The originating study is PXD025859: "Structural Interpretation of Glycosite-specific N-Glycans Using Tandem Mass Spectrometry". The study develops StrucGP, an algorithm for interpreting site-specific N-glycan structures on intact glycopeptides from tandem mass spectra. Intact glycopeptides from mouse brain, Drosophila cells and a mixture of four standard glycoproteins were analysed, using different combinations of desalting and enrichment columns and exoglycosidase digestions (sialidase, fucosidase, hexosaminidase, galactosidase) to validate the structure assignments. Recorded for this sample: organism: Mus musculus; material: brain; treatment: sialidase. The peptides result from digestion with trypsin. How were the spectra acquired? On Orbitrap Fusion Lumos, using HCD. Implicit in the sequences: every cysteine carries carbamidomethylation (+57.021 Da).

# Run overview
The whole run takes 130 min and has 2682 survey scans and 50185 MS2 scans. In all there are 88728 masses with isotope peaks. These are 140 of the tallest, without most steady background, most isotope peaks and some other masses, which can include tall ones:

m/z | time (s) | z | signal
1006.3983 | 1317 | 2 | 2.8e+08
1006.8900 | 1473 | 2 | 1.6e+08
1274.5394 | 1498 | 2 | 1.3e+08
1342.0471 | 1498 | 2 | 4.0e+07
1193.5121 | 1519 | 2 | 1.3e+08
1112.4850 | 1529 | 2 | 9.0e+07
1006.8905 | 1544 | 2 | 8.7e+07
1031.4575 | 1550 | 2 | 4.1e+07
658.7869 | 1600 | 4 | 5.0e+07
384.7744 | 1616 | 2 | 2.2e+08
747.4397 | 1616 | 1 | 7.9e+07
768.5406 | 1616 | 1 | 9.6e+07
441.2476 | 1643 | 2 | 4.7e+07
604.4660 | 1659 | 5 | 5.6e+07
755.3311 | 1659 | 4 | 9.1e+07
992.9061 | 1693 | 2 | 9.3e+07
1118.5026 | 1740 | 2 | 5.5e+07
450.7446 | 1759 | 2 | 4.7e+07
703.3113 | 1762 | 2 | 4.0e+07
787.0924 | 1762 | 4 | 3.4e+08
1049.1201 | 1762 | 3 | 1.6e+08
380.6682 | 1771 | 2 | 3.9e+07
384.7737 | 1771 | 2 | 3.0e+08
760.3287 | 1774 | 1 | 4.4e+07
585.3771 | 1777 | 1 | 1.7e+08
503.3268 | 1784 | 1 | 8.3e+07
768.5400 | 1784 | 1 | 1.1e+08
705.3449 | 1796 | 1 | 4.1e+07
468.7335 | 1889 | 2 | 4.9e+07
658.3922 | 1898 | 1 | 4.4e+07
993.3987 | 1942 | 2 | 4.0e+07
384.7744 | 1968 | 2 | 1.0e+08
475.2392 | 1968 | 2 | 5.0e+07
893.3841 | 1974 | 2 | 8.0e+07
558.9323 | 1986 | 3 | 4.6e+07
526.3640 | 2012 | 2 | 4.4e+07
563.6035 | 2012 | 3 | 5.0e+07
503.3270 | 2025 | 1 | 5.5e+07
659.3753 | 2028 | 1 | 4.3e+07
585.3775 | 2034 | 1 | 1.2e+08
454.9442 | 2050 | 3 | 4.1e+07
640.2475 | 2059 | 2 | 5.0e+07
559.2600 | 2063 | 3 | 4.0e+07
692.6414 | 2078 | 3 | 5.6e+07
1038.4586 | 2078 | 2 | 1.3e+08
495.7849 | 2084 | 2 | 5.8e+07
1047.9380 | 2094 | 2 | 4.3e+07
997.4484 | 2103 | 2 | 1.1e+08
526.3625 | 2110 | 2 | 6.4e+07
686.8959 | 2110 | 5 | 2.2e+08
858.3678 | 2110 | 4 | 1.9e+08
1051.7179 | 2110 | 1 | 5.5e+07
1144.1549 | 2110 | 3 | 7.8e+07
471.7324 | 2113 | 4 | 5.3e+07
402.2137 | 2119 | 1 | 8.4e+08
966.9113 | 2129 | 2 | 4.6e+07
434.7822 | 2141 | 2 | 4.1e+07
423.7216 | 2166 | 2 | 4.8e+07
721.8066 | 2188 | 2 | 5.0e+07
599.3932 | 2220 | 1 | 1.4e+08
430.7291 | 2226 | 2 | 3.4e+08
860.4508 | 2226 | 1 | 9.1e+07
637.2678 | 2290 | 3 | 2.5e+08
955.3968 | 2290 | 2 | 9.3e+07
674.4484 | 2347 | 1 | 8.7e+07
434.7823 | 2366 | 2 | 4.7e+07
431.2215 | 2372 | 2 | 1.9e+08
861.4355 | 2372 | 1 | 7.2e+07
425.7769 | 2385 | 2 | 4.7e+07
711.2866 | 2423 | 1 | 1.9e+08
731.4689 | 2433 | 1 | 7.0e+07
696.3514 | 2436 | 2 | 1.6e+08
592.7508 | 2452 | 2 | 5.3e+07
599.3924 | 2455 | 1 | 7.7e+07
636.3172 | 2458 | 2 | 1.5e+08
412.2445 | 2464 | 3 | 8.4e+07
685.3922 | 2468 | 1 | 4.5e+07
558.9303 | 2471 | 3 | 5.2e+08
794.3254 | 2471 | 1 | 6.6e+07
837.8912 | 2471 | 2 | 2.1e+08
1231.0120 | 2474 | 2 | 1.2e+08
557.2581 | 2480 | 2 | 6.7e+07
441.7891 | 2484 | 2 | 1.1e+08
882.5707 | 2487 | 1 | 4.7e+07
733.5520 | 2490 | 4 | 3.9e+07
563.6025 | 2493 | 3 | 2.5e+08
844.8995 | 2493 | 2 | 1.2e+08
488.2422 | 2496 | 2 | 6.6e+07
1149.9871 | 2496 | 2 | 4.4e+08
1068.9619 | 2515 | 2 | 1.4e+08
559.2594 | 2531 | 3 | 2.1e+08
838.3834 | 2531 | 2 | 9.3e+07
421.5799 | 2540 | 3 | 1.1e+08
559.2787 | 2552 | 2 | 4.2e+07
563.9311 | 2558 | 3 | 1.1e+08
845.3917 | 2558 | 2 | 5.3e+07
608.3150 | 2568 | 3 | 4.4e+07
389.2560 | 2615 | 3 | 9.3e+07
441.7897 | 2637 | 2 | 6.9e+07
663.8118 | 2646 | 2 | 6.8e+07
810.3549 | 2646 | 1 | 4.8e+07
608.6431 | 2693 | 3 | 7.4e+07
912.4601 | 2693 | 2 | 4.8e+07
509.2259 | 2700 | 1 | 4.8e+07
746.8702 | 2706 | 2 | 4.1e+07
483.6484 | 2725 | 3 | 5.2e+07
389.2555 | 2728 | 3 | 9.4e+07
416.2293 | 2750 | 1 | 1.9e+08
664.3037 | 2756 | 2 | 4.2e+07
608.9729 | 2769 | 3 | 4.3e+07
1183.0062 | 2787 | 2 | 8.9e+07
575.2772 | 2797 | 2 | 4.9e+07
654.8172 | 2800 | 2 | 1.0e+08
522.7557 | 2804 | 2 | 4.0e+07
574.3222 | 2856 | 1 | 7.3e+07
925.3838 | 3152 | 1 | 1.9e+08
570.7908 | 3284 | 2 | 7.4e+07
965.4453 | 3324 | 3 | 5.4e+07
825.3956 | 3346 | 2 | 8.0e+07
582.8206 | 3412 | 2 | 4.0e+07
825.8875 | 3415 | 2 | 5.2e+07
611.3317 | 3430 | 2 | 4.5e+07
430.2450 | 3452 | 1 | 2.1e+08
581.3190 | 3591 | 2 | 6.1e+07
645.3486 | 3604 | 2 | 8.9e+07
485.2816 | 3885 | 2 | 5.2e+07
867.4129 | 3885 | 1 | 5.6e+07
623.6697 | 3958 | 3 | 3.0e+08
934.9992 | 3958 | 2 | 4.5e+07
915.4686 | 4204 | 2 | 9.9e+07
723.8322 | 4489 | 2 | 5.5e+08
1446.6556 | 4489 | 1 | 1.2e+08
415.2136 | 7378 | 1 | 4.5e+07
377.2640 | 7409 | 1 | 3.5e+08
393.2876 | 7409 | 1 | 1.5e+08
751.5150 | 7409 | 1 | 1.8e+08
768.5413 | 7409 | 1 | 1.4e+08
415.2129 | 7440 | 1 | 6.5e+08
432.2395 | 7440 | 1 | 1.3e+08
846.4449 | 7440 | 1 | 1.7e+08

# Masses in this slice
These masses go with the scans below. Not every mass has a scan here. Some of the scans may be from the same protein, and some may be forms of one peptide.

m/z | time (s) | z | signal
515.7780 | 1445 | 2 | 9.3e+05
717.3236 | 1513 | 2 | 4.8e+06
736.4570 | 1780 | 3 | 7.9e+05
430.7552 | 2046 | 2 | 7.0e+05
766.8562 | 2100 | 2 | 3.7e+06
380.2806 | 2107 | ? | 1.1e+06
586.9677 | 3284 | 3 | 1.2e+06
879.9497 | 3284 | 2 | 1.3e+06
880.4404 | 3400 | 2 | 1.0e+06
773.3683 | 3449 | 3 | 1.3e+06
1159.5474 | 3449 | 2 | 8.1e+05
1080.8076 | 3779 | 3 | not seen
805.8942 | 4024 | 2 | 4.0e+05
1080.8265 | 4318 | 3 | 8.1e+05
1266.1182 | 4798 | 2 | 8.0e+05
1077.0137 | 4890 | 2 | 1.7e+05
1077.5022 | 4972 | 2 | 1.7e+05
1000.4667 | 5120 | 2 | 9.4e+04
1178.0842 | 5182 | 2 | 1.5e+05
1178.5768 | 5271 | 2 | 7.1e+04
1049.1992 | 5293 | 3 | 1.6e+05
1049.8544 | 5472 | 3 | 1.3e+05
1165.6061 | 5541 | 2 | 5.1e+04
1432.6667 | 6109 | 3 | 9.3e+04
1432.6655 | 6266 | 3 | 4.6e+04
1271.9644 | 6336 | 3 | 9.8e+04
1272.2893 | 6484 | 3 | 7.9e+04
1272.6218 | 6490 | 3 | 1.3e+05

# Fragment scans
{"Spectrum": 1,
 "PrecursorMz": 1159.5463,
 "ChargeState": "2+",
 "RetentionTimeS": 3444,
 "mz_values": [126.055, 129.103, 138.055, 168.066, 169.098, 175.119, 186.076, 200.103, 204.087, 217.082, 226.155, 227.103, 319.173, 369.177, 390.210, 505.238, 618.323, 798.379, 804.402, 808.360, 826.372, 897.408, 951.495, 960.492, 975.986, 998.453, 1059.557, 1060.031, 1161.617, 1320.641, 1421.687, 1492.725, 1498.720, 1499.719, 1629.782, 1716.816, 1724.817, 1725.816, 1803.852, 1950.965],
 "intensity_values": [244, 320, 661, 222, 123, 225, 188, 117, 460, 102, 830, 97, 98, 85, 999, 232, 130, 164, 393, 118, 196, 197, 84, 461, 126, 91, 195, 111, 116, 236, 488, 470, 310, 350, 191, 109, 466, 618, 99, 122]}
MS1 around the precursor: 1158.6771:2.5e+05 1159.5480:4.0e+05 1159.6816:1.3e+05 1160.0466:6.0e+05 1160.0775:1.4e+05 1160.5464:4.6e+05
Proposed peptide: VASEQSSHATCTVGVWIDAGSR
Conf.: 0.99
Also possible: none close
From: Cytochrome b-c1 complex subunit 1, mitochondrial (Uqcrc1, Q9CZ13)
Peak labels: 175.119 -> y(1), 217.082 -> int(SE), 319.173 -> y(3), 369.177 -> b(4)-H2O, 390.210 -> y(4), 505.238 -> y(5), 618.323 -> y(6), 798.379 -> a(8), 804.402 -> y(7), 808.360 -> b(8)-H2O, 826.372 -> b(8), 897.408 -> b(9), 960.492 -> y(9), 998.453 -> b(10), 1059.557 -> y(10), 1320.641 -> y(12), 1421.687 -> y(13), 1492.725 -> y(14), 1629.782 -> y(15), 1716.816 -> y(16), 1803.852 -> y(17)

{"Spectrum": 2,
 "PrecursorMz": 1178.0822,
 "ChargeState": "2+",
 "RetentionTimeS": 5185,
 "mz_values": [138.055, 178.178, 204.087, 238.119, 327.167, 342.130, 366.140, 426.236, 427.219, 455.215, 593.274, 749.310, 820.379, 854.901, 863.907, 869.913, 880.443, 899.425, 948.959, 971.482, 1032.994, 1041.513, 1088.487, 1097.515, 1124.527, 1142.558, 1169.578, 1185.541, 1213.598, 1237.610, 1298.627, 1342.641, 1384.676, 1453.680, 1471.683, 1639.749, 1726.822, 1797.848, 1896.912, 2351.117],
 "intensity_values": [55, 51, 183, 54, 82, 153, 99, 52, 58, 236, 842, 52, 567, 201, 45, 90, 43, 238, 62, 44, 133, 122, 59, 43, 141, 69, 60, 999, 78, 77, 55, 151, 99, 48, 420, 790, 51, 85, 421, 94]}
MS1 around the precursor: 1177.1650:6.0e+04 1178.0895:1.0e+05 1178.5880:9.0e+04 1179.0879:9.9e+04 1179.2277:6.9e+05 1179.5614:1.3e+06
Proposed peptide: SVNESLNNLFITEEDYQALR
Conf.: 0.60
Also possible: none close
From: Clathrin heavy chain 1 (Cltc, Q68FD5), if the peptide is right
Peak labels: 854.901 -> y(14)-NH3 2+, 971.482 -> b(9), 1124.527 -> y(9), 1169.578 -> precursor-NH3 2+, 1213.598 -> b(11)-H2O, 1237.610 -> y(10), 1384.676 -> y(11)

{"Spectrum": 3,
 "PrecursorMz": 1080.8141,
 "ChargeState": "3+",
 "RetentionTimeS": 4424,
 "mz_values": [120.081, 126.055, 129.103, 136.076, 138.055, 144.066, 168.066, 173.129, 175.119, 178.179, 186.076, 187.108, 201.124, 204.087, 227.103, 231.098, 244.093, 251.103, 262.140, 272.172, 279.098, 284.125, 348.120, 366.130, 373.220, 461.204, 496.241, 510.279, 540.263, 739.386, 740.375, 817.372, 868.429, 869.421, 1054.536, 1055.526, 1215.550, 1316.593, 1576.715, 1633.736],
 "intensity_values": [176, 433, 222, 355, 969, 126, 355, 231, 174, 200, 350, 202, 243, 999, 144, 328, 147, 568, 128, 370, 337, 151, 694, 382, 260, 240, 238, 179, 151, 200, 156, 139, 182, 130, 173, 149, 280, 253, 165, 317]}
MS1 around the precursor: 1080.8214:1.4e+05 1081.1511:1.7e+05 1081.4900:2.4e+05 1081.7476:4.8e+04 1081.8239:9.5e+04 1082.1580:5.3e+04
Proposed peptide: MTVAHMWFDNQIHEADTTEN[Deamidated]QSGVSFDK at M+1
Conf.: 0.25
Also possible: MTVAHMWFDN[Deamidated]QIHEADTTENQSGVSFDK at M+1 0.20
From: Sodium/potassium-transporting ATPase subunit alpha-1 (Atp1a1, Q8VDN2), if the peptide is right
Peak labels (top candidate): 120.081 -> Imm-F, 129.103 -> y(1)-H2O, 262.140 -> y(2), 496.241 -> y(4), 540.263 -> b(5)

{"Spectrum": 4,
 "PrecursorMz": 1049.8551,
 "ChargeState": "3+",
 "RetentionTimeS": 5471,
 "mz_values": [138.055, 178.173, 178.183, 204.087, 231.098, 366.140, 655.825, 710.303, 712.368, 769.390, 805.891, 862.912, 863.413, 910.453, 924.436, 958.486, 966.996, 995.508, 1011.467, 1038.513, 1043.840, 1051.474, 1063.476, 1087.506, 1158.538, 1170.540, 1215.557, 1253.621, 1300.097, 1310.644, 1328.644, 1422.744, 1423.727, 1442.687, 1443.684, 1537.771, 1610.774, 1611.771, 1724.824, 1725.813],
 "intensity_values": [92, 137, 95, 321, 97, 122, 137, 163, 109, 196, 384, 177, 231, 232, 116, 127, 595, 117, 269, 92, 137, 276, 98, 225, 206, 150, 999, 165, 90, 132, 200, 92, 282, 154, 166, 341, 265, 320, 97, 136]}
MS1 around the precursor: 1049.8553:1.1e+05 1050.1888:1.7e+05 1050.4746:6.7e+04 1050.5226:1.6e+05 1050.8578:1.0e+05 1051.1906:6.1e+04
Proposed peptide: FQ[Deamidated]EHLQLQ[Deamidated]NLGINPANIGFSTLTMESDK
Conf.: 0.20
Also possible: FQEHLQ[Deamidated]LQ[Deamidated]NLGINPANIGFSTLTMESDK 0.20; FQ[Deamidated]EHLQ[Deamidated]LQNLGINPANIGFSTLTMESDK 0.15; FQEHLQLQ[Deamidated]N[Deamidated]LGINPANIGFSTLTMESDK 0.10
The site of the modification is ambiguous.
From: Clathrin heavy chain 1 (Cltc, Q68FD5), if the peptide is right
Peak labels (top candidate): 231.098 -> y(4)-NH3 2+, 655.825 -> b(11) 2+, 710.303 -> y(6), 712.368 -> b(12) 2+, 769.390 -> b(13) 2+, 805.891 -> y(15) 2+, 862.912 -> y(16) 2+, 863.413 -> y(16) 2+ isotope, 910.453 -> b(16) 2+, 924.436 -> y(8), 958.486 -> b(17)-NH3 2+, 966.996 -> b(17) 2+, 995.508 -> b(18) 2+, 1011.467 -> y(9), 1043.840 -> precursor-H2O 3+, 1158.538 -> y(10), 1215.557 -> y(11), 1253.621 -> b(10), 1310.644 -> b(11), 1328.644 -> y(12), 1423.727 -> b(12), 1442.687 -> y(13), 1443.684 -> y(13) isotope, 1537.771 -> b(13), 1610.774 -> y(15), 1611.771 -> y(15) isotope, 1724.824 -> y(16), 1725.813 -> y(16) isotope

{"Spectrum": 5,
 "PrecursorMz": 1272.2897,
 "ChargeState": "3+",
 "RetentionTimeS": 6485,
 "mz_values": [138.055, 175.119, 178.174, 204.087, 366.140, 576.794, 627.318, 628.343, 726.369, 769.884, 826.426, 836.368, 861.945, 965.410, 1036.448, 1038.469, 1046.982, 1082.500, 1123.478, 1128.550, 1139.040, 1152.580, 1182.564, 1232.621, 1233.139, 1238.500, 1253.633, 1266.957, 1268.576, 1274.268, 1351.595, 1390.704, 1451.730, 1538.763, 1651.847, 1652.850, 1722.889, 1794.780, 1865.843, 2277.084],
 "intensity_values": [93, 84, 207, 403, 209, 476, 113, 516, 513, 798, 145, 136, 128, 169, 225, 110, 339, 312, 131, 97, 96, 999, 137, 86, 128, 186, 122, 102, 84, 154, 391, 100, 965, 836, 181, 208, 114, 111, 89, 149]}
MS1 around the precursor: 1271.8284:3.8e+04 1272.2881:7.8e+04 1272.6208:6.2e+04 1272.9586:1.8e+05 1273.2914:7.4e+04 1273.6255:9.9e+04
Proposed peptide: TLYEEAEEASDISQQ[Deamidated]VANLAISPTTPGPSWPGDALR
Conf.: 0.50
Also possible: TLYEEAEEASDISQ[Deamidated]QVANLAISPTTPGPSWPGDALR 0.35; TLYEEAEEASDISQQVAN[Deamidated]LAISPTTPGPSWPGDALR 0.05
The site of the modification is ambiguous.
From: Neurochondrin (Ncdn, Q9Z0E0)
Peak labels (top candidate): 175.119 -> y(1), 576.794 -> y(11) 2+, 627.318 -> y(12) 2+, 628.343 -> y(6), 726.369 -> y(14) 2+, 769.884 -> y(15) 2+, 826.426 -> y(16) 2+, 836.368 -> b(7), 861.945 -> y(17) 2+, 965.410 -> b(8), 1036.448 -> b(9), 1123.478 -> b(10), 1152.580 -> y(11), 1232.621 -> y(24) 2+, 1238.500 -> b(11), 1253.633 -> y(12), 1351.595 -> b(12), 1451.730 -> y(14), 1538.763 -> y(15), 1651.847 -> y(16), 1652.850 -> y(16) isotope, 1722.889 -> y(17), 1794.780 -> b(16), 1865.843 -> b(17), 2277.084 -> b(21)

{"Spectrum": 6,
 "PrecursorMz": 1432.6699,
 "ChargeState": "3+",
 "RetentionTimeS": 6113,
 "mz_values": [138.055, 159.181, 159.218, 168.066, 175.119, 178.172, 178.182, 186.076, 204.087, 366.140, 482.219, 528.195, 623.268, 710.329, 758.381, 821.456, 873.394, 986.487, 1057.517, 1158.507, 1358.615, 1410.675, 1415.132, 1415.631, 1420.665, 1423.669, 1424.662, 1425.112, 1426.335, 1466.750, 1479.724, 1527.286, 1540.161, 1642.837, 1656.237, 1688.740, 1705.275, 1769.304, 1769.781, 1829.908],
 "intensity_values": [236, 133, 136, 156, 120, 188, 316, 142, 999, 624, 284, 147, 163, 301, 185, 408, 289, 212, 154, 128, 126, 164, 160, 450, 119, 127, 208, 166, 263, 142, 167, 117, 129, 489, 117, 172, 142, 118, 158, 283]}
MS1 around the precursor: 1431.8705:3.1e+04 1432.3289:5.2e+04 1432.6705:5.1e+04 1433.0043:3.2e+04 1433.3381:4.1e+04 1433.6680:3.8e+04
Proposed peptide: EMQENDASMQNVVFDYLHATAFQ[Deamidated]GTPLAQAVEGPSENVR at M+1
Conf.: 0.30
Also possible: EMQENDASMQ[Deamidated]NVVFDYLHATAFQGTPLAQAVEGPSENVR at M+1 0.25
From: Cytochrome b-c1 complex subunit 1, mitochondrial (Uqcrc1, Q9CZ13), if the peptide is right
Peak labels (top candidate): 175.119 -> y(1), 758.381 -> y(7), 986.487 -> y(9), 1057.517 -> y(10), 1415.132 -> b(25) 2+, 1415.631 -> b(25) 2+ isotope, 1426.335 -> precursor-H2O 3+, 1466.750 -> y(14), 1769.304 -> b(32) 2+

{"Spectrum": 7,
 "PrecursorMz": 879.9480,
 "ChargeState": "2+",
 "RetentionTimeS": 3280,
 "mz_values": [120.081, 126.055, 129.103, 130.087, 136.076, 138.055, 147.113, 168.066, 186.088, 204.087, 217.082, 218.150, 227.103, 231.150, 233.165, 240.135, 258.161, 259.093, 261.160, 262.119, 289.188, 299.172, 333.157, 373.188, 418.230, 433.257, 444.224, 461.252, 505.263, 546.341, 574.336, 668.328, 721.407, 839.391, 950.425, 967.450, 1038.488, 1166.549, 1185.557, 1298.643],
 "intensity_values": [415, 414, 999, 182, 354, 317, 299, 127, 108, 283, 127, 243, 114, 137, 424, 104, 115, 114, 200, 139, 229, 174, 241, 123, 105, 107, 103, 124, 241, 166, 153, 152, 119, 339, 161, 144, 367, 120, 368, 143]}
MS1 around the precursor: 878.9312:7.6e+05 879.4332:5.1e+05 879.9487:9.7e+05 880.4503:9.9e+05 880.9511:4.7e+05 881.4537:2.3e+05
Proposed peptide: KFNALFAQGNYSEAAK
Conf.: 0.99
Also possible: none close
From: Clathrin heavy chain 1 (Cltc, Q68FD5)
Peak labels: 120.081 -> Imm-F, 129.103 -> y(1)-H2O, 130.087 -> y(1)-NH3, 136.076 -> Imm-Y, 147.113 -> y(1), 186.088 -> int(NA), 217.082 -> int(SE), 218.150 -> y(2), 233.165 -> int(LF-CO), 258.161 -> b(2)-H2O, 261.160 -> int(LF), 262.119 -> int(FN), 289.188 -> y(3), 299.172 -> int(NAL), 333.157 -> int(FNA), 373.188 -> b(3)-NH3, 418.230 -> y(4), 433.257 -> a(4), 444.224 -> b(4)-NH3, 461.252 -> b(4), 505.263 -> y(5), 546.341 -> a(5), 574.336 -> b(5), 668.328 -> y(6), 721.407 -> b(6), 839.391 -> y(8), 950.425 -> y(9)-NH3, 967.450 -> y(9), 1038.488 -> y(10), 1185.557 -> y(11), 1298.643 -> y(12)

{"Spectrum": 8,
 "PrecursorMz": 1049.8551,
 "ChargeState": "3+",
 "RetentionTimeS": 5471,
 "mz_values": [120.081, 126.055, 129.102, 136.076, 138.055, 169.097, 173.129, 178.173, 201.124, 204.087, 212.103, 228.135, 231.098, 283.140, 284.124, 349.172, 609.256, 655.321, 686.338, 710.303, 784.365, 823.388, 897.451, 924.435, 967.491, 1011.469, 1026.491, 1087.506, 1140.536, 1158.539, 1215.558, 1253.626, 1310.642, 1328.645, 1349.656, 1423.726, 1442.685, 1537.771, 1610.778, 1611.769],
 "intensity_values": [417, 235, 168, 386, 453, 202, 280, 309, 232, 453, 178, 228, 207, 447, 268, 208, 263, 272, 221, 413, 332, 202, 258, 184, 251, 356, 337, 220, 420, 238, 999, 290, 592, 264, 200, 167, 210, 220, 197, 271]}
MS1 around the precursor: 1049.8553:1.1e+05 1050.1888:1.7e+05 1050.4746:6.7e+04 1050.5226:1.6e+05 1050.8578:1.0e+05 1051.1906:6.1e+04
Proposed peptide: FQEHLQ[Deamidated]LQ[Deamidated]NLGINPANIGFSTLTMESDK
Conf.: 0.90
Also possible: none close
From: Clathrin heavy chain 1 (Cltc, Q68FD5)
Peak labels: 120.081 -> Imm-F, 129.102 -> y(1)-H2O, 169.097 -> int(PA), 212.103 -> int(NP), 228.135 -> int(NL), 231.098 -> y(4)-NH3 2+, 283.140 -> int(NPA), 349.172 -> y(3), 609.256 -> y(5), 655.321 -> b(5), 710.303 -> y(6), 784.365 -> b(6), 823.388 -> y(7), 897.451 -> b(7), 924.435 -> y(8), 1011.469 -> y(9), 1026.491 -> b(8), 1140.536 -> b(9), 1158.539 -> y(10), 1215.558 -> y(11), 1253.626 -> b(10), 1310.642 -> b(11), 1328.645 -> y(12), 1423.726 -> b(12), 1442.685 -> y(13), 1537.771 -> b(13), 1610.778 -> y(15), 1611.769 -> y(15) isotope

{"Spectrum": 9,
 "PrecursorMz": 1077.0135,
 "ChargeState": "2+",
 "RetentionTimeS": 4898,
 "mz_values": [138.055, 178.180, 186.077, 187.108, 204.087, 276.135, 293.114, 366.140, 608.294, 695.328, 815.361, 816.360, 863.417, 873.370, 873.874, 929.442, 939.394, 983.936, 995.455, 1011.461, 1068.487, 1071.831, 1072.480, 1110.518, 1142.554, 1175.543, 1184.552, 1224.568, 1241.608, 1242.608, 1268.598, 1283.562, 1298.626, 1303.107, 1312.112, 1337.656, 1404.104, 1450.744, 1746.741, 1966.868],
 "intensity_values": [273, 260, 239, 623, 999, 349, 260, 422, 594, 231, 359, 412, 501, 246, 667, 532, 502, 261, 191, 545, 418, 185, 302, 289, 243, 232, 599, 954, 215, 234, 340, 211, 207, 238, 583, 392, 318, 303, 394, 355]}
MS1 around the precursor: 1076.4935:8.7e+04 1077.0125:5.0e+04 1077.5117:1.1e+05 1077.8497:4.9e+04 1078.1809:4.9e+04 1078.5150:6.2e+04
Proposed peptide: GQCDLELINVCNENSLFK
Conf.: 0.90
Also possible: none close
From: Clathrin heavy chain 1 (Cltc, Q68FD5)
Peak labels: 816.360 -> b(7), 929.442 -> b(8), 1011.461 -> y(8), 1068.487 -> precursor-NH3 2+, 1110.518 -> y(9), 1142.554 -> b(10), 1224.568 -> y(10), 1337.656 -> y(11), 1450.744 -> y(12), 1746.741 -> b(15)

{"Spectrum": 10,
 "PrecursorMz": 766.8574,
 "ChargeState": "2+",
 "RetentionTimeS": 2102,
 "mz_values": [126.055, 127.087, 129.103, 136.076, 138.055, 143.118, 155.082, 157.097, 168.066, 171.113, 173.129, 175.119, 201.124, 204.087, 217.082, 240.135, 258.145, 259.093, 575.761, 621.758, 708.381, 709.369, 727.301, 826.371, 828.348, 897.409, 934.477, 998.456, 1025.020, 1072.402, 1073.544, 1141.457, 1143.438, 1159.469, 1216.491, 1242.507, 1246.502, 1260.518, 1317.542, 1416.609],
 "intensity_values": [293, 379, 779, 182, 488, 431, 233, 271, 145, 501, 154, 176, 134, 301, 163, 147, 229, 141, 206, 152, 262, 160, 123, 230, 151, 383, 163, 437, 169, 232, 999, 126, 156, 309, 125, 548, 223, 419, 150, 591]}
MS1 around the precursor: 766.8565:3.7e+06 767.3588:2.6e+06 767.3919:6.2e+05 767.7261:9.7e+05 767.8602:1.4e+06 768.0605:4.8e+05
Against scan 1, this peptide measures about 785.38 Da lighter. Shared peaks include scan 1's b(8), b(9) and b(10).
Proposed peptide: VASEQSSHATCTVGV
Conf.: 0.80
Also possible: none close
From: Cytochrome b-c1 complex subunit 1, mitochondrial (Uqcrc1, Q9CZ13), if the peptide is right
Peak labels: 143.118 -> a(2), 157.097 -> y(2)-H2O, 171.113 -> b(2), 240.135 -> b(3)-H2O, 258.145 -> b(3), 621.758 -> b(12)-NH3 2+, 826.371 -> b(8), 897.409 -> b(9), 998.456 -> b(10), 1141.457 -> b(11)-NH3, 1242.507 -> b(12)-NH3, 1416.609 -> y(14)-NH3

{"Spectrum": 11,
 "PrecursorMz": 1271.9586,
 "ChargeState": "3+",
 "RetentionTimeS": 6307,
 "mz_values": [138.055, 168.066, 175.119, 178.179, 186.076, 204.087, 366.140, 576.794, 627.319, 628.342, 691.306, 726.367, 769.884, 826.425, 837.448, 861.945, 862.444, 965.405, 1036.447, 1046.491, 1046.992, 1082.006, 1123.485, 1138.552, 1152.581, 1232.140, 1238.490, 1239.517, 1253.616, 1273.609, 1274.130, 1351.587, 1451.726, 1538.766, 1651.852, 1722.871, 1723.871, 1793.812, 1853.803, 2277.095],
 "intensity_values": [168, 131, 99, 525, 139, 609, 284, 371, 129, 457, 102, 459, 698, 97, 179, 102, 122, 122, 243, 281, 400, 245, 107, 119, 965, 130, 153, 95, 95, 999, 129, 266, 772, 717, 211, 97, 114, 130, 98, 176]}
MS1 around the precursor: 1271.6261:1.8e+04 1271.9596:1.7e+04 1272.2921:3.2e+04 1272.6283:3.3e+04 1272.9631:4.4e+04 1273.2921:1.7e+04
Proposed peptide: TLYEEAEEASDISQQVANLAISPTTPGPSWPGDALR
Conf.: 0.90
Also possible: none close
From: Neurochondrin (Ncdn, Q9Z0E0)
Peak labels: 175.119 -> y(1), 576.794 -> y(11) 2+, 627.319 -> y(12) 2+, 628.342 -> y(6), 726.367 -> y(14) 2+, 769.884 -> y(15) 2+, 826.425 -> y(16) 2+, 861.945 -> y(17) 2+, 862.444 -> y(17) 2+ isotope, 965.405 -> b(8), 1036.447 -> b(9), 1123.485 -> b(10), 1152.581 -> y(11), 1232.140 -> y(24) 2+, 1253.616 -> y(12), 1351.587 -> b(12), 1451.726 -> y(14), 1538.766 -> y(15), 1651.852 -> y(16), 1722.871 -> y(17), 1723.871 -> y(17) isotope, 1793.812 -> b(16)

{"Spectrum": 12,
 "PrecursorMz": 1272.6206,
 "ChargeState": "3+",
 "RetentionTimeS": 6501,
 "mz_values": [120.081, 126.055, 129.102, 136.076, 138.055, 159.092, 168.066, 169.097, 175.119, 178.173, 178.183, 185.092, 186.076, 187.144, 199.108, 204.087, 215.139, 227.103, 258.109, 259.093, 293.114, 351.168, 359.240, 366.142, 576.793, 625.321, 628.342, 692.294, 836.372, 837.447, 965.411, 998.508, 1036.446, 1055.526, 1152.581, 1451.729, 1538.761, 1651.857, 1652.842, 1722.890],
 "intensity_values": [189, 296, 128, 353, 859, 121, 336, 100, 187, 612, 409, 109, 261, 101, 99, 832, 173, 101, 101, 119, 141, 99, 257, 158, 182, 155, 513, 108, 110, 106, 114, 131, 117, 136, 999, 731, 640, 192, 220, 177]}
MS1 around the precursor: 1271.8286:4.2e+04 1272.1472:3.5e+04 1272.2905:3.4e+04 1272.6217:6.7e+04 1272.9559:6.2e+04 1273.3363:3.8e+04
Proposed peptide: TLYEEAEEASDISQ[Deamidated]QVANLAISPTTPGPSWPGDALR at M+1
Conf.: 0.45
Also possible: TLYEEAEEASDISQQ[Deamidated]VANLAISPTTPGPSWPGDALR at M+1 0.45
From: Neurochondrin (Ncdn, Q9Z0E0)
Peak labels (top candidate): 136.076 -> Imm-Y, 159.092 -> Imm-W, 175.119 -> y(1), 185.092 -> int(SP), 187.144 -> a(2), 199.108 -> int(PT), 215.139 -> b(2), 258.109 -> int(Q[Deamidated]Q), 259.093 -> int(EE), 293.114 -> int(YE), 359.240 -> y(3), 576.793 -> y(11) 2+, 628.342 -> y(6), 836.372 -> b(7), 965.411 -> b(8), 998.508 -> y(9), 1036.446 -> b(9), 1055.526 -> y(10), 1152.581 -> y(11), 1451.729 -> y(14), 1538.761 -> y(15), 1651.857 -> y(16), 1722.890 -> y(17)

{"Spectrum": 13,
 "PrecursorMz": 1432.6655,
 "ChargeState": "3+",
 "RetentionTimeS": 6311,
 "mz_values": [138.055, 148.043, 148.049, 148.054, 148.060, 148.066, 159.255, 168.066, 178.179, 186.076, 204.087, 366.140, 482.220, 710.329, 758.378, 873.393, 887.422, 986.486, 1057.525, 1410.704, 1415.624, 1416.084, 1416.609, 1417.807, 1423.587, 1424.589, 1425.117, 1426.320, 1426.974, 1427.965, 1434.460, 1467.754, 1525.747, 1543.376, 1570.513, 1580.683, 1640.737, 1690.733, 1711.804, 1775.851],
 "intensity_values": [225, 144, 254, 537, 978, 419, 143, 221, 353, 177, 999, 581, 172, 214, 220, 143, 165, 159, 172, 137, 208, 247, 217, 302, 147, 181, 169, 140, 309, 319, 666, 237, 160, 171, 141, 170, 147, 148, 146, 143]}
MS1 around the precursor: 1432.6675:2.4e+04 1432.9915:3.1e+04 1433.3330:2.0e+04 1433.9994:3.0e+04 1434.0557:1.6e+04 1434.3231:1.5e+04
Proposed peptide: EMQENDASMQNVVFDYLHATAFQGTPLAQ[Deamidated]AVEGPSENVR at M+1
Conf.: 0.40
Also possible: none close
From: Cytochrome b-c1 complex subunit 1, mitochondrial (Uqcrc1, Q9CZ13), if the peptide is right
Peak labels: 758.378 -> y(7), 887.422 -> y(8), 986.486 -> y(9), 1057.525 -> y(10), 1426.320 -> precursor-H2O 3+, 1467.754 -> y(14)

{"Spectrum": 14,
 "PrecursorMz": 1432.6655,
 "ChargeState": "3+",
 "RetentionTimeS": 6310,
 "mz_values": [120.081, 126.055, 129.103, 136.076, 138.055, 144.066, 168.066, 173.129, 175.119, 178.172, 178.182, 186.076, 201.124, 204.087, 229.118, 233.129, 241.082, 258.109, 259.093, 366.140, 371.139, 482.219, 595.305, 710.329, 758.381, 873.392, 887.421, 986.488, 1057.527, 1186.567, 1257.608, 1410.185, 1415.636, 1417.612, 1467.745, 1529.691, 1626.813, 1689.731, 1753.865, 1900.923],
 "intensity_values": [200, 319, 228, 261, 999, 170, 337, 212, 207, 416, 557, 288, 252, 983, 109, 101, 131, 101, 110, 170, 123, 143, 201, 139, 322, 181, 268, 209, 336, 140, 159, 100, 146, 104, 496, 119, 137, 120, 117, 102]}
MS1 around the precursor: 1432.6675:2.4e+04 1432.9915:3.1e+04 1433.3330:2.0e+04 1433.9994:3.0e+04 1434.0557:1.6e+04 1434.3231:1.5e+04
Proposed peptide: EMQENDASMQNVVFDYLHATAFQGTPLAQ[Deamidated]AVEGPSENVR at M+1
Conf.: 0.45
Also possible: EMQENDASMQ[Deamidated]NVVFDYLHATAFQGTPLAQ[Deamidated]AVEGPSENVR 0.15; EMQEN[Deamidated]DASMQNVVFDYLHATAFQGTPLAQ[Deamidated]AVEGPSENVR 0.15; EMQENDASMQN[Deamidated]VVFDYLHATAFQGTPLAQ[Deamidated]AVEGPSENVR 0.10
From: Cytochrome b-c1 complex subunit 1, mitochondrial (Uqcrc1, Q9CZ13)
Peak labels (top candidate): 120.081 -> Imm-F, 136.076 -> Imm-Y, 175.119 -> y(1), 371.139 -> b(3)-H2O, 758.381 -> y(7), 887.421 -> y(8), 986.488 -> y(9), 1057.527 -> y(10), 1186.567 -> y(11), 1257.608 -> y(12), 1410.185 -> y(26) 2+, 1467.745 -> y(14), 1753.865 -> y(17), 1900.923 -> y(18)

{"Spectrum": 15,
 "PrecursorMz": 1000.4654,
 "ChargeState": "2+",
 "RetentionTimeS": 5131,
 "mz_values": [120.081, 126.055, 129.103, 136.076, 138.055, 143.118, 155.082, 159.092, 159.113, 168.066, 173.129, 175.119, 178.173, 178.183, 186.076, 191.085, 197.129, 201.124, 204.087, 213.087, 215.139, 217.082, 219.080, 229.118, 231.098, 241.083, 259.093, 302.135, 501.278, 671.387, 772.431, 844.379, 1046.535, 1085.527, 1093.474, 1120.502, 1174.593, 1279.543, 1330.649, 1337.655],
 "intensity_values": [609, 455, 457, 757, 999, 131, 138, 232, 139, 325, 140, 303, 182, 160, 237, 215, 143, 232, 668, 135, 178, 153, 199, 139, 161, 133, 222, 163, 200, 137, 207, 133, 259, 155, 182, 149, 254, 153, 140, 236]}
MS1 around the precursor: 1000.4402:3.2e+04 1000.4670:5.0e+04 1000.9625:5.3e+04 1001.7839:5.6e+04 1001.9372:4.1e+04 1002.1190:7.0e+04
Proposed peptide: SMIDDTYQ[Deamidated]CLTAVAGTPR
Conf.: 0.55
Also possible: none close
From: Neurochondrin (Ncdn, Q9Z0E0), if the peptide is right
Peak labels: 136.076 -> Imm-Y, 175.119 -> y(1), 191.085 -> a(2), 219.080 -> b(2), 501.278 -> y(5), 671.387 -> y(7), 772.431 -> y(8), 1174.593 -> y(11), 1337.655 -> y(12)

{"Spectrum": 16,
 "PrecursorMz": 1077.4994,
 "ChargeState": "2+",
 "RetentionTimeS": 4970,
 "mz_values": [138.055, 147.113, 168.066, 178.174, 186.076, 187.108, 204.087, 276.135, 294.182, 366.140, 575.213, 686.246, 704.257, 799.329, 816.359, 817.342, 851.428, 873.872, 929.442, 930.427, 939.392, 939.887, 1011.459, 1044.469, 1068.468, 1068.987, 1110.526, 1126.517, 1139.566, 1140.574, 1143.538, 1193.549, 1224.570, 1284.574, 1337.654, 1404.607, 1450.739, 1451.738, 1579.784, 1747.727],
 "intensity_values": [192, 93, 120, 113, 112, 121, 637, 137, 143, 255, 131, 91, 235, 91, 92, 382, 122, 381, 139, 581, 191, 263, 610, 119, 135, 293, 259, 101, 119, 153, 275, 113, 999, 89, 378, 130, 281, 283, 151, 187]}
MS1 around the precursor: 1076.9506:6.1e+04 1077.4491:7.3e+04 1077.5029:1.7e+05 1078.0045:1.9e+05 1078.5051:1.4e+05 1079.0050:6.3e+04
Compared with scan 9, this peptide measures about 0.97 Da heavier. The peaks in common include that scan's y(8), y(9), y(10), y(11) and y(12). Moved by the same mass: scan 9's b(7) to 817.342, b(8) to 930.427, b(10) to 1143.538, b(15) to 1747.727.
Proposed peptide: GQ[Deamidated]CDLELINVCNENSLFK
Conf.: 0.95
Also possible: none close
From: Clathrin heavy chain 1 (Cltc, Q68FD5)
Peak labels: 147.113 -> y(1), 294.182 -> y(2), 575.213 -> b(5), 686.246 -> b(6)-H2O, 704.257 -> b(6), 799.329 -> b(7)-H2O, 817.342 -> b(7), 851.428 -> y(7), 930.427 -> b(8), 1011.459 -> y(8), 1044.469 -> b(9), 1068.987 -> precursor-NH3 2+, 1110.526 -> y(9), 1126.517 -> b(10)-NH3, 1143.538 -> b(10), 1224.570 -> y(10), 1337.654 -> y(11), 1450.739 -> y(12), 1451.738 -> y(12) isotope, 1579.784 -> y(13), 1747.727 -> b(15)

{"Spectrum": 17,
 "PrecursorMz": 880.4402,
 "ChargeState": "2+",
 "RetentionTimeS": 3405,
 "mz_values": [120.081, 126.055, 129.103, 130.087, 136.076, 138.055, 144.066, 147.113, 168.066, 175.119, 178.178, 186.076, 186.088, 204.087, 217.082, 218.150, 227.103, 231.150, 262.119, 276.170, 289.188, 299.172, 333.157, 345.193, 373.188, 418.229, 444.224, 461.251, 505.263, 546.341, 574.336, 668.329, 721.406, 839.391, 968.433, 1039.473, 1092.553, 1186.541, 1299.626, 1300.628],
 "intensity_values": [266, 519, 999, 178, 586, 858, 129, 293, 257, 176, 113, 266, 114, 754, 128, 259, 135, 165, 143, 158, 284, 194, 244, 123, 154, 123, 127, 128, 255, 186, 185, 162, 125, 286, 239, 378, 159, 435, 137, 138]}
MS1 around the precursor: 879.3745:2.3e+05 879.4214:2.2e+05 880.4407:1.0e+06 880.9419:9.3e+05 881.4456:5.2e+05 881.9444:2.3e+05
Against scan 7, the neutral mass is about 0.98 Da heavier. Shared peaks include scan 7's b(6), y(1), y(2), y(3), y(4), y(5), y(6) and y(8). Moved by the same mass: that scan's y(9) to 968.433, y(10) to 1039.473, y(11) to 1186.541, y(12) to 1299.626.
Proposed peptide: KFNALFAQ[Deamidated]GNYSEAAK
Conf.: 0.95
Also possible: none close
From: Clathrin heavy chain 1 (Cltc, Q68FD5)
Peak labels: 120.081 -> Imm-F, 129.103 -> y(1)-H2O, 130.087 -> y(1)-NH3, 136.076 -> Imm-Y, 147.113 -> y(1), 186.088 -> int(NA), 217.082 -> int(SE), 218.150 -> y(2), 262.119 -> int(FN), 276.170 -> b(2), 289.188 -> y(3), 299.172 -> int(NAL), 333.157 -> int(FNA), 373.188 -> b(3)-NH3, 418.229 -> y(4), 444.224 -> b(4)-NH3, 461.251 -> b(4), 505.263 -> y(5), 546.341 -> a(5), 574.336 -> b(5), 668.329 -> y(6), 721.406 -> b(6), 839.391 -> y(8), 968.433 -> y(9), 1039.473 -> y(10), 1092.553 -> b(10), 1186.541 -> y(11), 1299.626 -> y(12), 1300.628 -> y(12) isotope

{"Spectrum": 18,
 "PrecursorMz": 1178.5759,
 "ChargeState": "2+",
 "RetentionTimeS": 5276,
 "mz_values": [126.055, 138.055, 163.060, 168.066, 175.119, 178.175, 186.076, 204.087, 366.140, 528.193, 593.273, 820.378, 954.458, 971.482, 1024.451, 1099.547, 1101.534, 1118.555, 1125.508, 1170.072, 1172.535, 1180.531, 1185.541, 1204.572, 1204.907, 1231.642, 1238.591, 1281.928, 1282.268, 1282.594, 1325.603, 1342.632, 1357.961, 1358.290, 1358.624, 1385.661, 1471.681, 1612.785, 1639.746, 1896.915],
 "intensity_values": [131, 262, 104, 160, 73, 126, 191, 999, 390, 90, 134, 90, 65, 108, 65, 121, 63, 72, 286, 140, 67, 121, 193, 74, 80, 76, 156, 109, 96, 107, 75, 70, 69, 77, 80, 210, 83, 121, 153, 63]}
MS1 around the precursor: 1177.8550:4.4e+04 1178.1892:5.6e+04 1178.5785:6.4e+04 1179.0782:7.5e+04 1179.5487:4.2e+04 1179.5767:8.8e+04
Proposed peptide: SVNESLNNLFITEEDYQ[Deamidated]ALR
Conf.: 0.80
Also possible: none close
From: Clathrin heavy chain 1 (Cltc, Q68FD5), if the peptide is right
Peak labels: 175.119 -> y(1), 954.458 -> b(9)-NH3, 971.482 -> b(9), 1024.451 -> y(8), 1118.555 -> b(10), 1125.508 -> y(9), 1231.642 -> b(11), 1238.591 -> y(10), 1385.661 -> y(11), 1612.785 -> y(13)

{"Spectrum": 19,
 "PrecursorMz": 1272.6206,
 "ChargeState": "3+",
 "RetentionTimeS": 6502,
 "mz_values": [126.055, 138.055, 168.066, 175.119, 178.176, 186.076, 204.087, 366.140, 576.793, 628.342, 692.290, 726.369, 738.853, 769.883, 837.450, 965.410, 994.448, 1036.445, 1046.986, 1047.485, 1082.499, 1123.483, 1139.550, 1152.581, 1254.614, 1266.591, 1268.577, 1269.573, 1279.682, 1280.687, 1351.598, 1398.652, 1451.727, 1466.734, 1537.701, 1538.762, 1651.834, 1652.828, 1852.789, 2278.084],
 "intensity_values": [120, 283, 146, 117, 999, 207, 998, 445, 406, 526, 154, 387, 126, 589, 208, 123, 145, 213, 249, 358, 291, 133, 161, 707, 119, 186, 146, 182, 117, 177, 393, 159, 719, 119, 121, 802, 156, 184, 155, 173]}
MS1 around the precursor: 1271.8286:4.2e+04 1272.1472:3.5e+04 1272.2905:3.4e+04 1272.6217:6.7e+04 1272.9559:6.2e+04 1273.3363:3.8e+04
Proposed peptide: TLYEEAEEASDISQQVAN[Deamidated]LAISPTTPGPSWPGDALR at M+1
Conf.: 0.70
Also possible: TLYEEAEEASDISQ[Deamidated]QVANLAISPTTPGPSWPGDALR at M+1 0.20
From: Neurochondrin (Ncdn, Q9Z0E0)
Peak labels (top candidate): 175.119 -> y(1), 576.793 -> y(11) 2+, 628.342 -> y(6), 726.369 -> y(14) 2+, 769.883 -> y(15) 2+, 965.410 -> b(8), 1036.445 -> b(9), 1123.483 -> b(10), 1152.581 -> y(11), 1351.598 -> b(12), 1451.727 -> y(14), 1538.762 -> y(15), 1651.834 -> y(16), 1652.828 -> y(16) isotope

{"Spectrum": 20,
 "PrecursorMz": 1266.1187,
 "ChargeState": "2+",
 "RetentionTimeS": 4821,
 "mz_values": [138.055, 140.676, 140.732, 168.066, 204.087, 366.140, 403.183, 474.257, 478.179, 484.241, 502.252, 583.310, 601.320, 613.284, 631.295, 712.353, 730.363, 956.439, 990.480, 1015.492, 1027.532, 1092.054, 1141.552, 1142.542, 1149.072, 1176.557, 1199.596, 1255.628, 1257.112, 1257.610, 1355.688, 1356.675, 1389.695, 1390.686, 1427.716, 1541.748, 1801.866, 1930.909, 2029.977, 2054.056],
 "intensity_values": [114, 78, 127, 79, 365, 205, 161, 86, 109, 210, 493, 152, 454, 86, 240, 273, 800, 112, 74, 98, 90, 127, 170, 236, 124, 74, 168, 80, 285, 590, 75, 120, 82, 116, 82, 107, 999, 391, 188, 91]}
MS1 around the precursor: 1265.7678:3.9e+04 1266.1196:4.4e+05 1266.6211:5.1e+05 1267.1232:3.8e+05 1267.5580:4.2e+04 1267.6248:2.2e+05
Proposed peptide: TVVDSEGRTETTVTRHEADSSPR at M+1
Conf.: 0.60
Also possible: none close
From: HCLS1-associated protein X-1 (HAX1, O00165, Homo sapiens), if the peptide is right
Peak labels: 474.257 -> a(5), 484.241 -> b(5)-H2O, 502.252 -> b(5), 613.284 -> b(6)-H2O, 631.295 -> b(6), 730.363 -> b(14)-NH3 2+, 1257.112 -> precursor-NH3 2+, 1257.610 -> precursor-NH3 2+ isotope, 1355.688 -> y(12)

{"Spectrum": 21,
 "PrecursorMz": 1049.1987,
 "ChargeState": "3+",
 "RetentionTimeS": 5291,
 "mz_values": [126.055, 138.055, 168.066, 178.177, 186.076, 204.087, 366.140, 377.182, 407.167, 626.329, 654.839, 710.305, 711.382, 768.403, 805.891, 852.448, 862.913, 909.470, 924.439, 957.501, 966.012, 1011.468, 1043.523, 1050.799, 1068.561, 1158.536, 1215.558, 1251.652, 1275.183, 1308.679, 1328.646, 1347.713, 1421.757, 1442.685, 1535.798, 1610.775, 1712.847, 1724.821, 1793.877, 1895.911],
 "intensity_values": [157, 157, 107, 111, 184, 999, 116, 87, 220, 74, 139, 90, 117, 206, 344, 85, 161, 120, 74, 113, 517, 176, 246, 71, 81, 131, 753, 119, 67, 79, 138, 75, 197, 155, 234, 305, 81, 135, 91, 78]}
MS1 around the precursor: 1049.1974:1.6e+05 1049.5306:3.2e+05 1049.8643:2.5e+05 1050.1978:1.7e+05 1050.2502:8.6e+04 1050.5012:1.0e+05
Against scan 8, this peptide measures about 1.97 Da lighter. The peaks in common include scan 8's y(6), y(8), y(9), y(10), y(11), y(12), y(13) and y(15). Moved by the same mass: that scan's b(10) to 1251.652, b(11) to 1308.679, b(12) to 1421.757, b(13) to 1535.798.
Proposed peptide: FQEHLQLQNLGINPANIGFSTLTMESDK
Conf.: 0.90
Also possible: none close
From: Clathrin heavy chain 1 (Cltc, Q68FD5)
Peak labels: 377.182 -> a(3), 626.329 -> b(10) 2+, 654.839 -> b(11) 2+, 710.305 -> y(6), 711.382 -> b(12) 2+, 768.403 -> b(13) 2+, 805.891 -> y(15) 2+, 852.448 -> b(15) 2+, 862.913 -> y(16) 2+, 909.470 -> b(16) 2+, 924.439 -> y(8), 957.501 -> b(17)-NH3 2+, 966.012 -> b(17) 2+, 1011.468 -> y(9), 1043.523 -> precursor-NH3 3+, 1158.536 -> y(10), 1215.558 -> y(11), 1251.652 -> b(10), 1308.679 -> b(11), 1328.646 -> y(12), 1421.757 -> b(12), 1442.685 -> y(13), 1535.798 -> b(13), 1610.775 -> y(15), 1724.821 -> y(16)

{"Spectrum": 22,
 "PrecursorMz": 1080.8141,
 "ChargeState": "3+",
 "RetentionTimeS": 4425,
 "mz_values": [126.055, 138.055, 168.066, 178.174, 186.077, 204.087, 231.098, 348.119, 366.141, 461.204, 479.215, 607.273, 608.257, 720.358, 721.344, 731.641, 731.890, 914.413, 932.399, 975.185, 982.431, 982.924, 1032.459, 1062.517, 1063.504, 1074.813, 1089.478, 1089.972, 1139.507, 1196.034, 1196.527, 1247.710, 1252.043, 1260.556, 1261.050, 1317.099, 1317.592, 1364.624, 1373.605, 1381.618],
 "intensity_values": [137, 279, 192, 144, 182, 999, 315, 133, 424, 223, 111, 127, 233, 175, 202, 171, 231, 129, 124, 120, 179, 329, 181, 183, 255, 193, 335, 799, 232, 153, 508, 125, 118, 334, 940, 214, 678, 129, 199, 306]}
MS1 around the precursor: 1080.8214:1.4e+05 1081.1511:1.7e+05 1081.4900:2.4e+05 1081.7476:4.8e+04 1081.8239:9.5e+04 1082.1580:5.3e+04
Proposed peptide: MTVAHMWFDNQIHEADTTEN[Deamidated]QSGVSFDK at M+1
Conf.: 0.35
Also possible: MTVAHMWFDN[Deamidated]QIHEADTTENQSGVSFDK at M+1 0.05
From: Sodium/potassium-transporting ATPase subunit alpha-1 (Atp1a1, Q8VDN2), if the peptide is right
Peak labels (top candidate): 479.215 -> y(4)-NH3, 608.257 -> b(10)-H2O 2+, 721.344 -> y(7)-H2O, 982.431 -> y(9), 1074.813 -> precursor-NH3 3+

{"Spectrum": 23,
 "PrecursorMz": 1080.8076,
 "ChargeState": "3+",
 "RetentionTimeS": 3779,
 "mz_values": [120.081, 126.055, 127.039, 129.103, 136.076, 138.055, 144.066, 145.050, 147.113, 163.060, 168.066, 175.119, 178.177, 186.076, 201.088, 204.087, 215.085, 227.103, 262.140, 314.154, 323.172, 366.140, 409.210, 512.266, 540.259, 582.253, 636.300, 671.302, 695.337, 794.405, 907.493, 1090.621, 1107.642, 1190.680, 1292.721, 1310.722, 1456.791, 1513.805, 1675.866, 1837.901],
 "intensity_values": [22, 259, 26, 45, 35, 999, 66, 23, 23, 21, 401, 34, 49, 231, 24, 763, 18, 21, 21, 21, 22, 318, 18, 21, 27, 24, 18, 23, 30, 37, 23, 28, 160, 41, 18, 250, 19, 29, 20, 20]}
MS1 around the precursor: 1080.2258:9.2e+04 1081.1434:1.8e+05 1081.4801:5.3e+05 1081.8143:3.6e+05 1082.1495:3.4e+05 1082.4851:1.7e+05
Proposed peptide: MTVAHMWFDNQ[Deamidated]IHEADTTENQ[Deamidated]SGVSFDK
Conf.: 0.10
Also possible: MTVAHMWFDNQIHEADTTEN[Deamidated]QSGVSFDK at M+1 0.10; MTVAHMWFDN[Deamidated]Q[Deamidated]IHEADTTENQSGVSFDK 0.10; MTVAHMWFDN[Deamidated]QIHEADTTENQ[Deamidated]SGVSFDK 0.05
From: Sodium/potassium-transporting ATPase subunit alpha-1 (Atp1a1, Q8VDN2), if the peptide is right
Peak labels (top candidate): 120.081 -> Imm-F, 129.103 -> y(1)-H2O, 147.113 -> y(1), 215.085 -> b(2)-H2O, 262.140 -> y(2), 314.154 -> b(3)-H2O, 409.210 -> y(3), 512.266 -> a(5), 540.259 -> b(5), 671.302 -> b(6)

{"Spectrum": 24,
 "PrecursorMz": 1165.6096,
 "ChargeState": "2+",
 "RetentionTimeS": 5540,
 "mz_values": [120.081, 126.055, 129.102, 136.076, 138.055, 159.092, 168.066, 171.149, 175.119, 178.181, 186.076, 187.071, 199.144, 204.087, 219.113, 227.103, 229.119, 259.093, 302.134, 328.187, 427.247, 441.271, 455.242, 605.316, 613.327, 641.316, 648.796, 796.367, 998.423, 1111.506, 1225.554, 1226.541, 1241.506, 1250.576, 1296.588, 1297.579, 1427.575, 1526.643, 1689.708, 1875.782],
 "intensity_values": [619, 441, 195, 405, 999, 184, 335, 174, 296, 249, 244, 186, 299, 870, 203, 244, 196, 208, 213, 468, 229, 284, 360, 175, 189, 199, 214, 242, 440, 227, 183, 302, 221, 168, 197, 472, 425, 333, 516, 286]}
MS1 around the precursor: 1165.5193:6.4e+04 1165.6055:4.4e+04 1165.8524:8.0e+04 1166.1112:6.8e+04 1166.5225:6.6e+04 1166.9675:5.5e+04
Proposed peptide: VVELLADIVQNSSLEDSQ[Deamidated]IEK
Conf.: 0.50
Also possible: none close
From: Cytochrome b-c1 complex subunit 1, mitochondrial (Uqcrc1, Q9CZ13), if the peptide is right
Peak labels: 129.102 -> y(1)-H2O, 171.149 -> a(2), 199.144 -> b(2), 328.187 -> b(3), 441.271 -> b(4), 605.316 -> y(5), 1250.576 -> y(11)

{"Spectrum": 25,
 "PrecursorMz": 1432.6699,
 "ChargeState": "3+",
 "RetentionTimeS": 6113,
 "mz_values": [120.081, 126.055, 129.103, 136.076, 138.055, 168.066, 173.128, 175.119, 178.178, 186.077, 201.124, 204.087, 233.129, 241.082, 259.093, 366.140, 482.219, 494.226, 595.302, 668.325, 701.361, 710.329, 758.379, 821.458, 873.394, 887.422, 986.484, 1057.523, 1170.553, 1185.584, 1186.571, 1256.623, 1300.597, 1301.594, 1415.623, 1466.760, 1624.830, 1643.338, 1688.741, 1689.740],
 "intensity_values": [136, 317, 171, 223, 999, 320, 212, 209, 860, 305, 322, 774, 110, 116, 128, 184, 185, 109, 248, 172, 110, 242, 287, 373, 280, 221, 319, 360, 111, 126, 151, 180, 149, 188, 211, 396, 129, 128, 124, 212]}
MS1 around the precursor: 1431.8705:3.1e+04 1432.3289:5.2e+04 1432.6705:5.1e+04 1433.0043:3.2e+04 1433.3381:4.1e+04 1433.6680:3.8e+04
Proposed peptide: EMQEN[Deamidated]DASMQNVVFDYLHATAFQGTPLAQAVEGPSENVR at M+1
Conf.: 0.70
Also possible: EMQENDASMQNVVFDYLHATAFQ[Deamidated]GTPLAQAVEGPSENVR at M+1 0.15
From: Cytochrome b-c1 complex subunit 1, mitochondrial (Uqcrc1, Q9CZ13), if the peptide is right
Peak labels (top candidate): 120.081 -> Imm-F, 136.076 -> Imm-Y, 175.119 -> y(1), 701.361 -> y(6), 758.379 -> y(7), 887.422 -> y(8), 986.484 -> y(9), 1057.523 -> y(10), 1185.584 -> y(11), 1256.623 -> y(12), 1466.760 -> y(14), 1624.830 -> y(16)

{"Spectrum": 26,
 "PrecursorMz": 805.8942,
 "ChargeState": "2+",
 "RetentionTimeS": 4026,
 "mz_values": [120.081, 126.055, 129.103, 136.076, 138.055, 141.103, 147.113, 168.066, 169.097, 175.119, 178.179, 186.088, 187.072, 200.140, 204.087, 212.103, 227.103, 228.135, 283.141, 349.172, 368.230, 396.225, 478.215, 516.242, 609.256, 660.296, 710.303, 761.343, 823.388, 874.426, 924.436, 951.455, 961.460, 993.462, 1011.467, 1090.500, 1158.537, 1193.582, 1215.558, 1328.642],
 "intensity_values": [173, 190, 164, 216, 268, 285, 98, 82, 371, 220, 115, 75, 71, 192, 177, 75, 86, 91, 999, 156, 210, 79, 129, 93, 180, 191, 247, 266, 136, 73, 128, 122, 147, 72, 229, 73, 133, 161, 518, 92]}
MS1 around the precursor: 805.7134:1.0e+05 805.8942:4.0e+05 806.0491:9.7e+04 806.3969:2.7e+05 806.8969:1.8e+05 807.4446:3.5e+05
Relative to scan 21, the neutral mass is about 1534.80 Da lighter. Recurring here: that scan's y(6), y(8), y(9), y(10), y(11) and y(12).
Proposed peptide: PANIGFSTLTMESDK
Conf.: 0.99
Also possible: none close
From: Clathrin heavy chain 1 (Cltc, Q68FD5) (or a close relative)
Peak labels: 120.081 -> Imm-F, 129.103 -> y(1)-H2O, 141.103 -> a(2), 147.113 -> y(1), 169.097 -> b(2), 186.088 -> int(AN), 200.140 -> int(NI-CO), 228.135 -> int(NI), 283.141 -> b(3), 349.172 -> y(3), 368.230 -> a(4), 396.225 -> b(4), 478.215 -> y(4), 609.256 -> y(5), 710.303 -> y(6), 823.388 -> y(7), 924.436 -> y(8), 993.462 -> y(9)-H2O, 1011.467 -> y(9), 1158.537 -> y(10), 1215.558 -> y(11), 1328.642 -> y(12)

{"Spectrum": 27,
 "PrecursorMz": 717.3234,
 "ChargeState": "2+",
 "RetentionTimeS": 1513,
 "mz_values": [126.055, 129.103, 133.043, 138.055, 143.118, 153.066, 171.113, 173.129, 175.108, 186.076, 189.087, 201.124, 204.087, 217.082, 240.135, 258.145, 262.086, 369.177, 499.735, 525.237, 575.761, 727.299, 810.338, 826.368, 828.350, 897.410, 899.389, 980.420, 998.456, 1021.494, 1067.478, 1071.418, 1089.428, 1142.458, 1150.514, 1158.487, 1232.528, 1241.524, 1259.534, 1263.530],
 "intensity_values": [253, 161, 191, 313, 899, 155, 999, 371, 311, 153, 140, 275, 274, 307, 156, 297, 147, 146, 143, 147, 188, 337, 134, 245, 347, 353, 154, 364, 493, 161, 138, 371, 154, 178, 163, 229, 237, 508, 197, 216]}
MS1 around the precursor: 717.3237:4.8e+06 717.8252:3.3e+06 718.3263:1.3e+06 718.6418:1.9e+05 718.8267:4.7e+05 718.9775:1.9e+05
Against scan 1, the neutral mass is about 884.45 Da lighter. Shared peaks include scan 1's b(8), b(9) and b(10). Moved by the same mass: that scan's y(10) to 175.108 (y(2) here).
Proposed peptide: VASEQSSHATCTVG
Conf.: 0.99
Also possible: none close
From: Cytochrome b-c1 complex subunit 1, mitochondrial (Uqcrc1, Q9CZ13)
Peak labels: 133.043 -> Imm-C(cam), 143.118 -> a(2), 171.113 -> b(2), 173.129 -> int(TV-CO), 175.108 -> y(2), 189.087 -> int(SE-CO), 201.124 -> int(TV), 217.082 -> int(SE), 240.135 -> b(3)-H2O, 258.145 -> b(3), 262.086 -> int(TC), 369.177 -> b(4)-H2O, 499.735 -> b(10) 2+, 826.368 -> b(8), 897.410 -> b(9), 998.456 -> b(10), 1158.487 -> b(11), 1241.524 -> b(12)-H2O, 1259.534 -> b(12), 1263.530 -> y(12)

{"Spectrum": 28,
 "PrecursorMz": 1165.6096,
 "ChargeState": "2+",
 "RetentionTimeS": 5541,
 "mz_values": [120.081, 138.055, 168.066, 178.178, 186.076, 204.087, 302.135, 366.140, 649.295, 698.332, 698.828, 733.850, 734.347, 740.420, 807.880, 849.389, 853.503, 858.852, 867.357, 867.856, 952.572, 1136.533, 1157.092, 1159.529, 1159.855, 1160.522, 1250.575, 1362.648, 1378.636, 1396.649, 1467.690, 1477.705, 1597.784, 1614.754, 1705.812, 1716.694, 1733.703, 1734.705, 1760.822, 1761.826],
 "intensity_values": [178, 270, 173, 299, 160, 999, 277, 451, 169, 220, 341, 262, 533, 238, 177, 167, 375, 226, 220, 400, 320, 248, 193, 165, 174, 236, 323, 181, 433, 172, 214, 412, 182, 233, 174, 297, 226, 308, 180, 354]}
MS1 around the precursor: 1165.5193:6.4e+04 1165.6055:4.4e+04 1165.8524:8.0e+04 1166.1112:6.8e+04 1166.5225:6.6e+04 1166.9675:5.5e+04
Proposed peptide: VVELLADIVQNSSLEDSQ[Deamidated]IEK
Conf.: 0.70
Also possible: none close
From: Cytochrome b-c1 complex subunit 1, mitochondrial (Uqcrc1, Q9CZ13), if the peptide is right
Peak labels: 740.420 -> b(7), 849.389 -> y(7), 853.503 -> b(8), 952.572 -> b(9), 1136.533 -> y(10), 1157.092 -> precursor-NH3 2+, 1250.575 -> y(11), 1378.636 -> y(12), 1477.705 -> y(13), 1705.812 -> y(15)

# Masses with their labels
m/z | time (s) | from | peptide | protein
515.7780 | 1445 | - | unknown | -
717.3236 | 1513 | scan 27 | VASEQSSHATCTVG | Uqcrc1
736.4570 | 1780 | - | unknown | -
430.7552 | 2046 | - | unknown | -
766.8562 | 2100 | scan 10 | VASEQSSHATCTVGV (uncertain) | Uqcrc1, if the peptide is right
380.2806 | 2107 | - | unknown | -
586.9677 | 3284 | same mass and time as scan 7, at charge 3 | KFNALFAQGNYSEAAK | Cltc
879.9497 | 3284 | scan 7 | KFNALFAQGNYSEAAK | Cltc
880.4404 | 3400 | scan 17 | KFNALFAQ[Deamidated]GNYSEAAK | Cltc
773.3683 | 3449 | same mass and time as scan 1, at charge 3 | VASEQSSHATCTVGVWIDAGSR | Uqcrc1
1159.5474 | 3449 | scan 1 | VASEQSSHATCTVGVWIDAGSR | Uqcrc1
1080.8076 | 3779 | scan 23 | MTVAHMWFDNQ[Deamidated]IHEADTTENQ[Deamidated]SGVSFDK (only a guess) | Atp1a1, if the peptide is right
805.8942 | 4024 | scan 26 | PANIGFSTLTMESDK | Cltc (or a close relative)
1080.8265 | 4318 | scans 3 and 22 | MTVAHMWFDNQIHEADTTEN[Deamidated]QSGVSFDK at M+1 (only a guess) | Atp1a1, if the peptide is right
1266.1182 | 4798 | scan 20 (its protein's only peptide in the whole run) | TVVDSEGRTETTVTRHEADSSPR at M+1 (uncertain) | HAX1, if the peptide is right (rests on one peptide)
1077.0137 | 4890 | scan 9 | GQCDLELINVCNENSLFK | Cltc
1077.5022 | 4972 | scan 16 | GQ[Deamidated]CDLELINVCNENSLFK | Cltc
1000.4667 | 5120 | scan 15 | SMIDDTYQ[Deamidated]CLTAVAGTPR (uncertain) | Ncdn, if the peptide is right
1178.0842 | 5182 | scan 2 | SVNESLNNLFITEEDYQALR (uncertain) | Cltc, if the peptide is right
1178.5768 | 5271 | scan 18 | SVNESLNNLFITEEDYQ[Deamidated]ALR (uncertain) | Cltc, if the peptide is right
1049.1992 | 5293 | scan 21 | FQEHLQLQNLGINPANIGFSTLTMESDK | Cltc
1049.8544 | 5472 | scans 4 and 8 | FQEHLQ[Deamidated]LQ[Deamidated]NLGINPANIGFSTLTMESDK | Cltc
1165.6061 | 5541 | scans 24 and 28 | VVELLADIVQNSSLEDSQ[Deamidated]IEK (uncertain) | Uqcrc1, if the peptide is right
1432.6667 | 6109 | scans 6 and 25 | EMQEN[Deamidated]DASMQNVVFDYLHATAFQGTPLAQAVEGPSENVR at M+1 (uncertain) | Uqcrc1, if the peptide is right
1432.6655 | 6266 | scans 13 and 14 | EMQENDASMQNVVFDYLHATAFQGTPLAQ[Deamidated]AVEGPSENVR at M+1 (modification uncertain) | Uqcrc1
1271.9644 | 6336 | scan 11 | TLYEEAEEASDISQQVANLAISPTTPGPSWPGDALR | Ncdn
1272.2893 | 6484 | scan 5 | TLYEEAEEASDISQQ[Deamidated]VANLAISPTTPGPSWPGDALR (site uncertain) | Ncdn
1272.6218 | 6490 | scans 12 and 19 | TLYEEAEEASDISQQVAN[Deamidated]LAISPTTPGPSWPGDALR at M+1 (uncertain) | Ncdn

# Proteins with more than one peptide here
- Scans 1, 14 and 27: 3 peptides of Cytochrome b-c1 complex subunit 1, mitochondrial (Uqcrc1, Q9CZ13). These scans cover residues 59-80 and 171-209 of its 480 residues. Scans 6, 10, 13, 24, 25 and 28 may belong here too.
- Scans 7, 8, 9, 16, 17, 21 and 26: 4 peptides of Clathrin heavy chain 1 (Cltc, Q68FD5). These scans cover residues 9-36, 367-382 and 924-941 of its 1675 residues. 1 of the peptides could also come from a close relative. Scans 2, 4 and 18 may belong here too.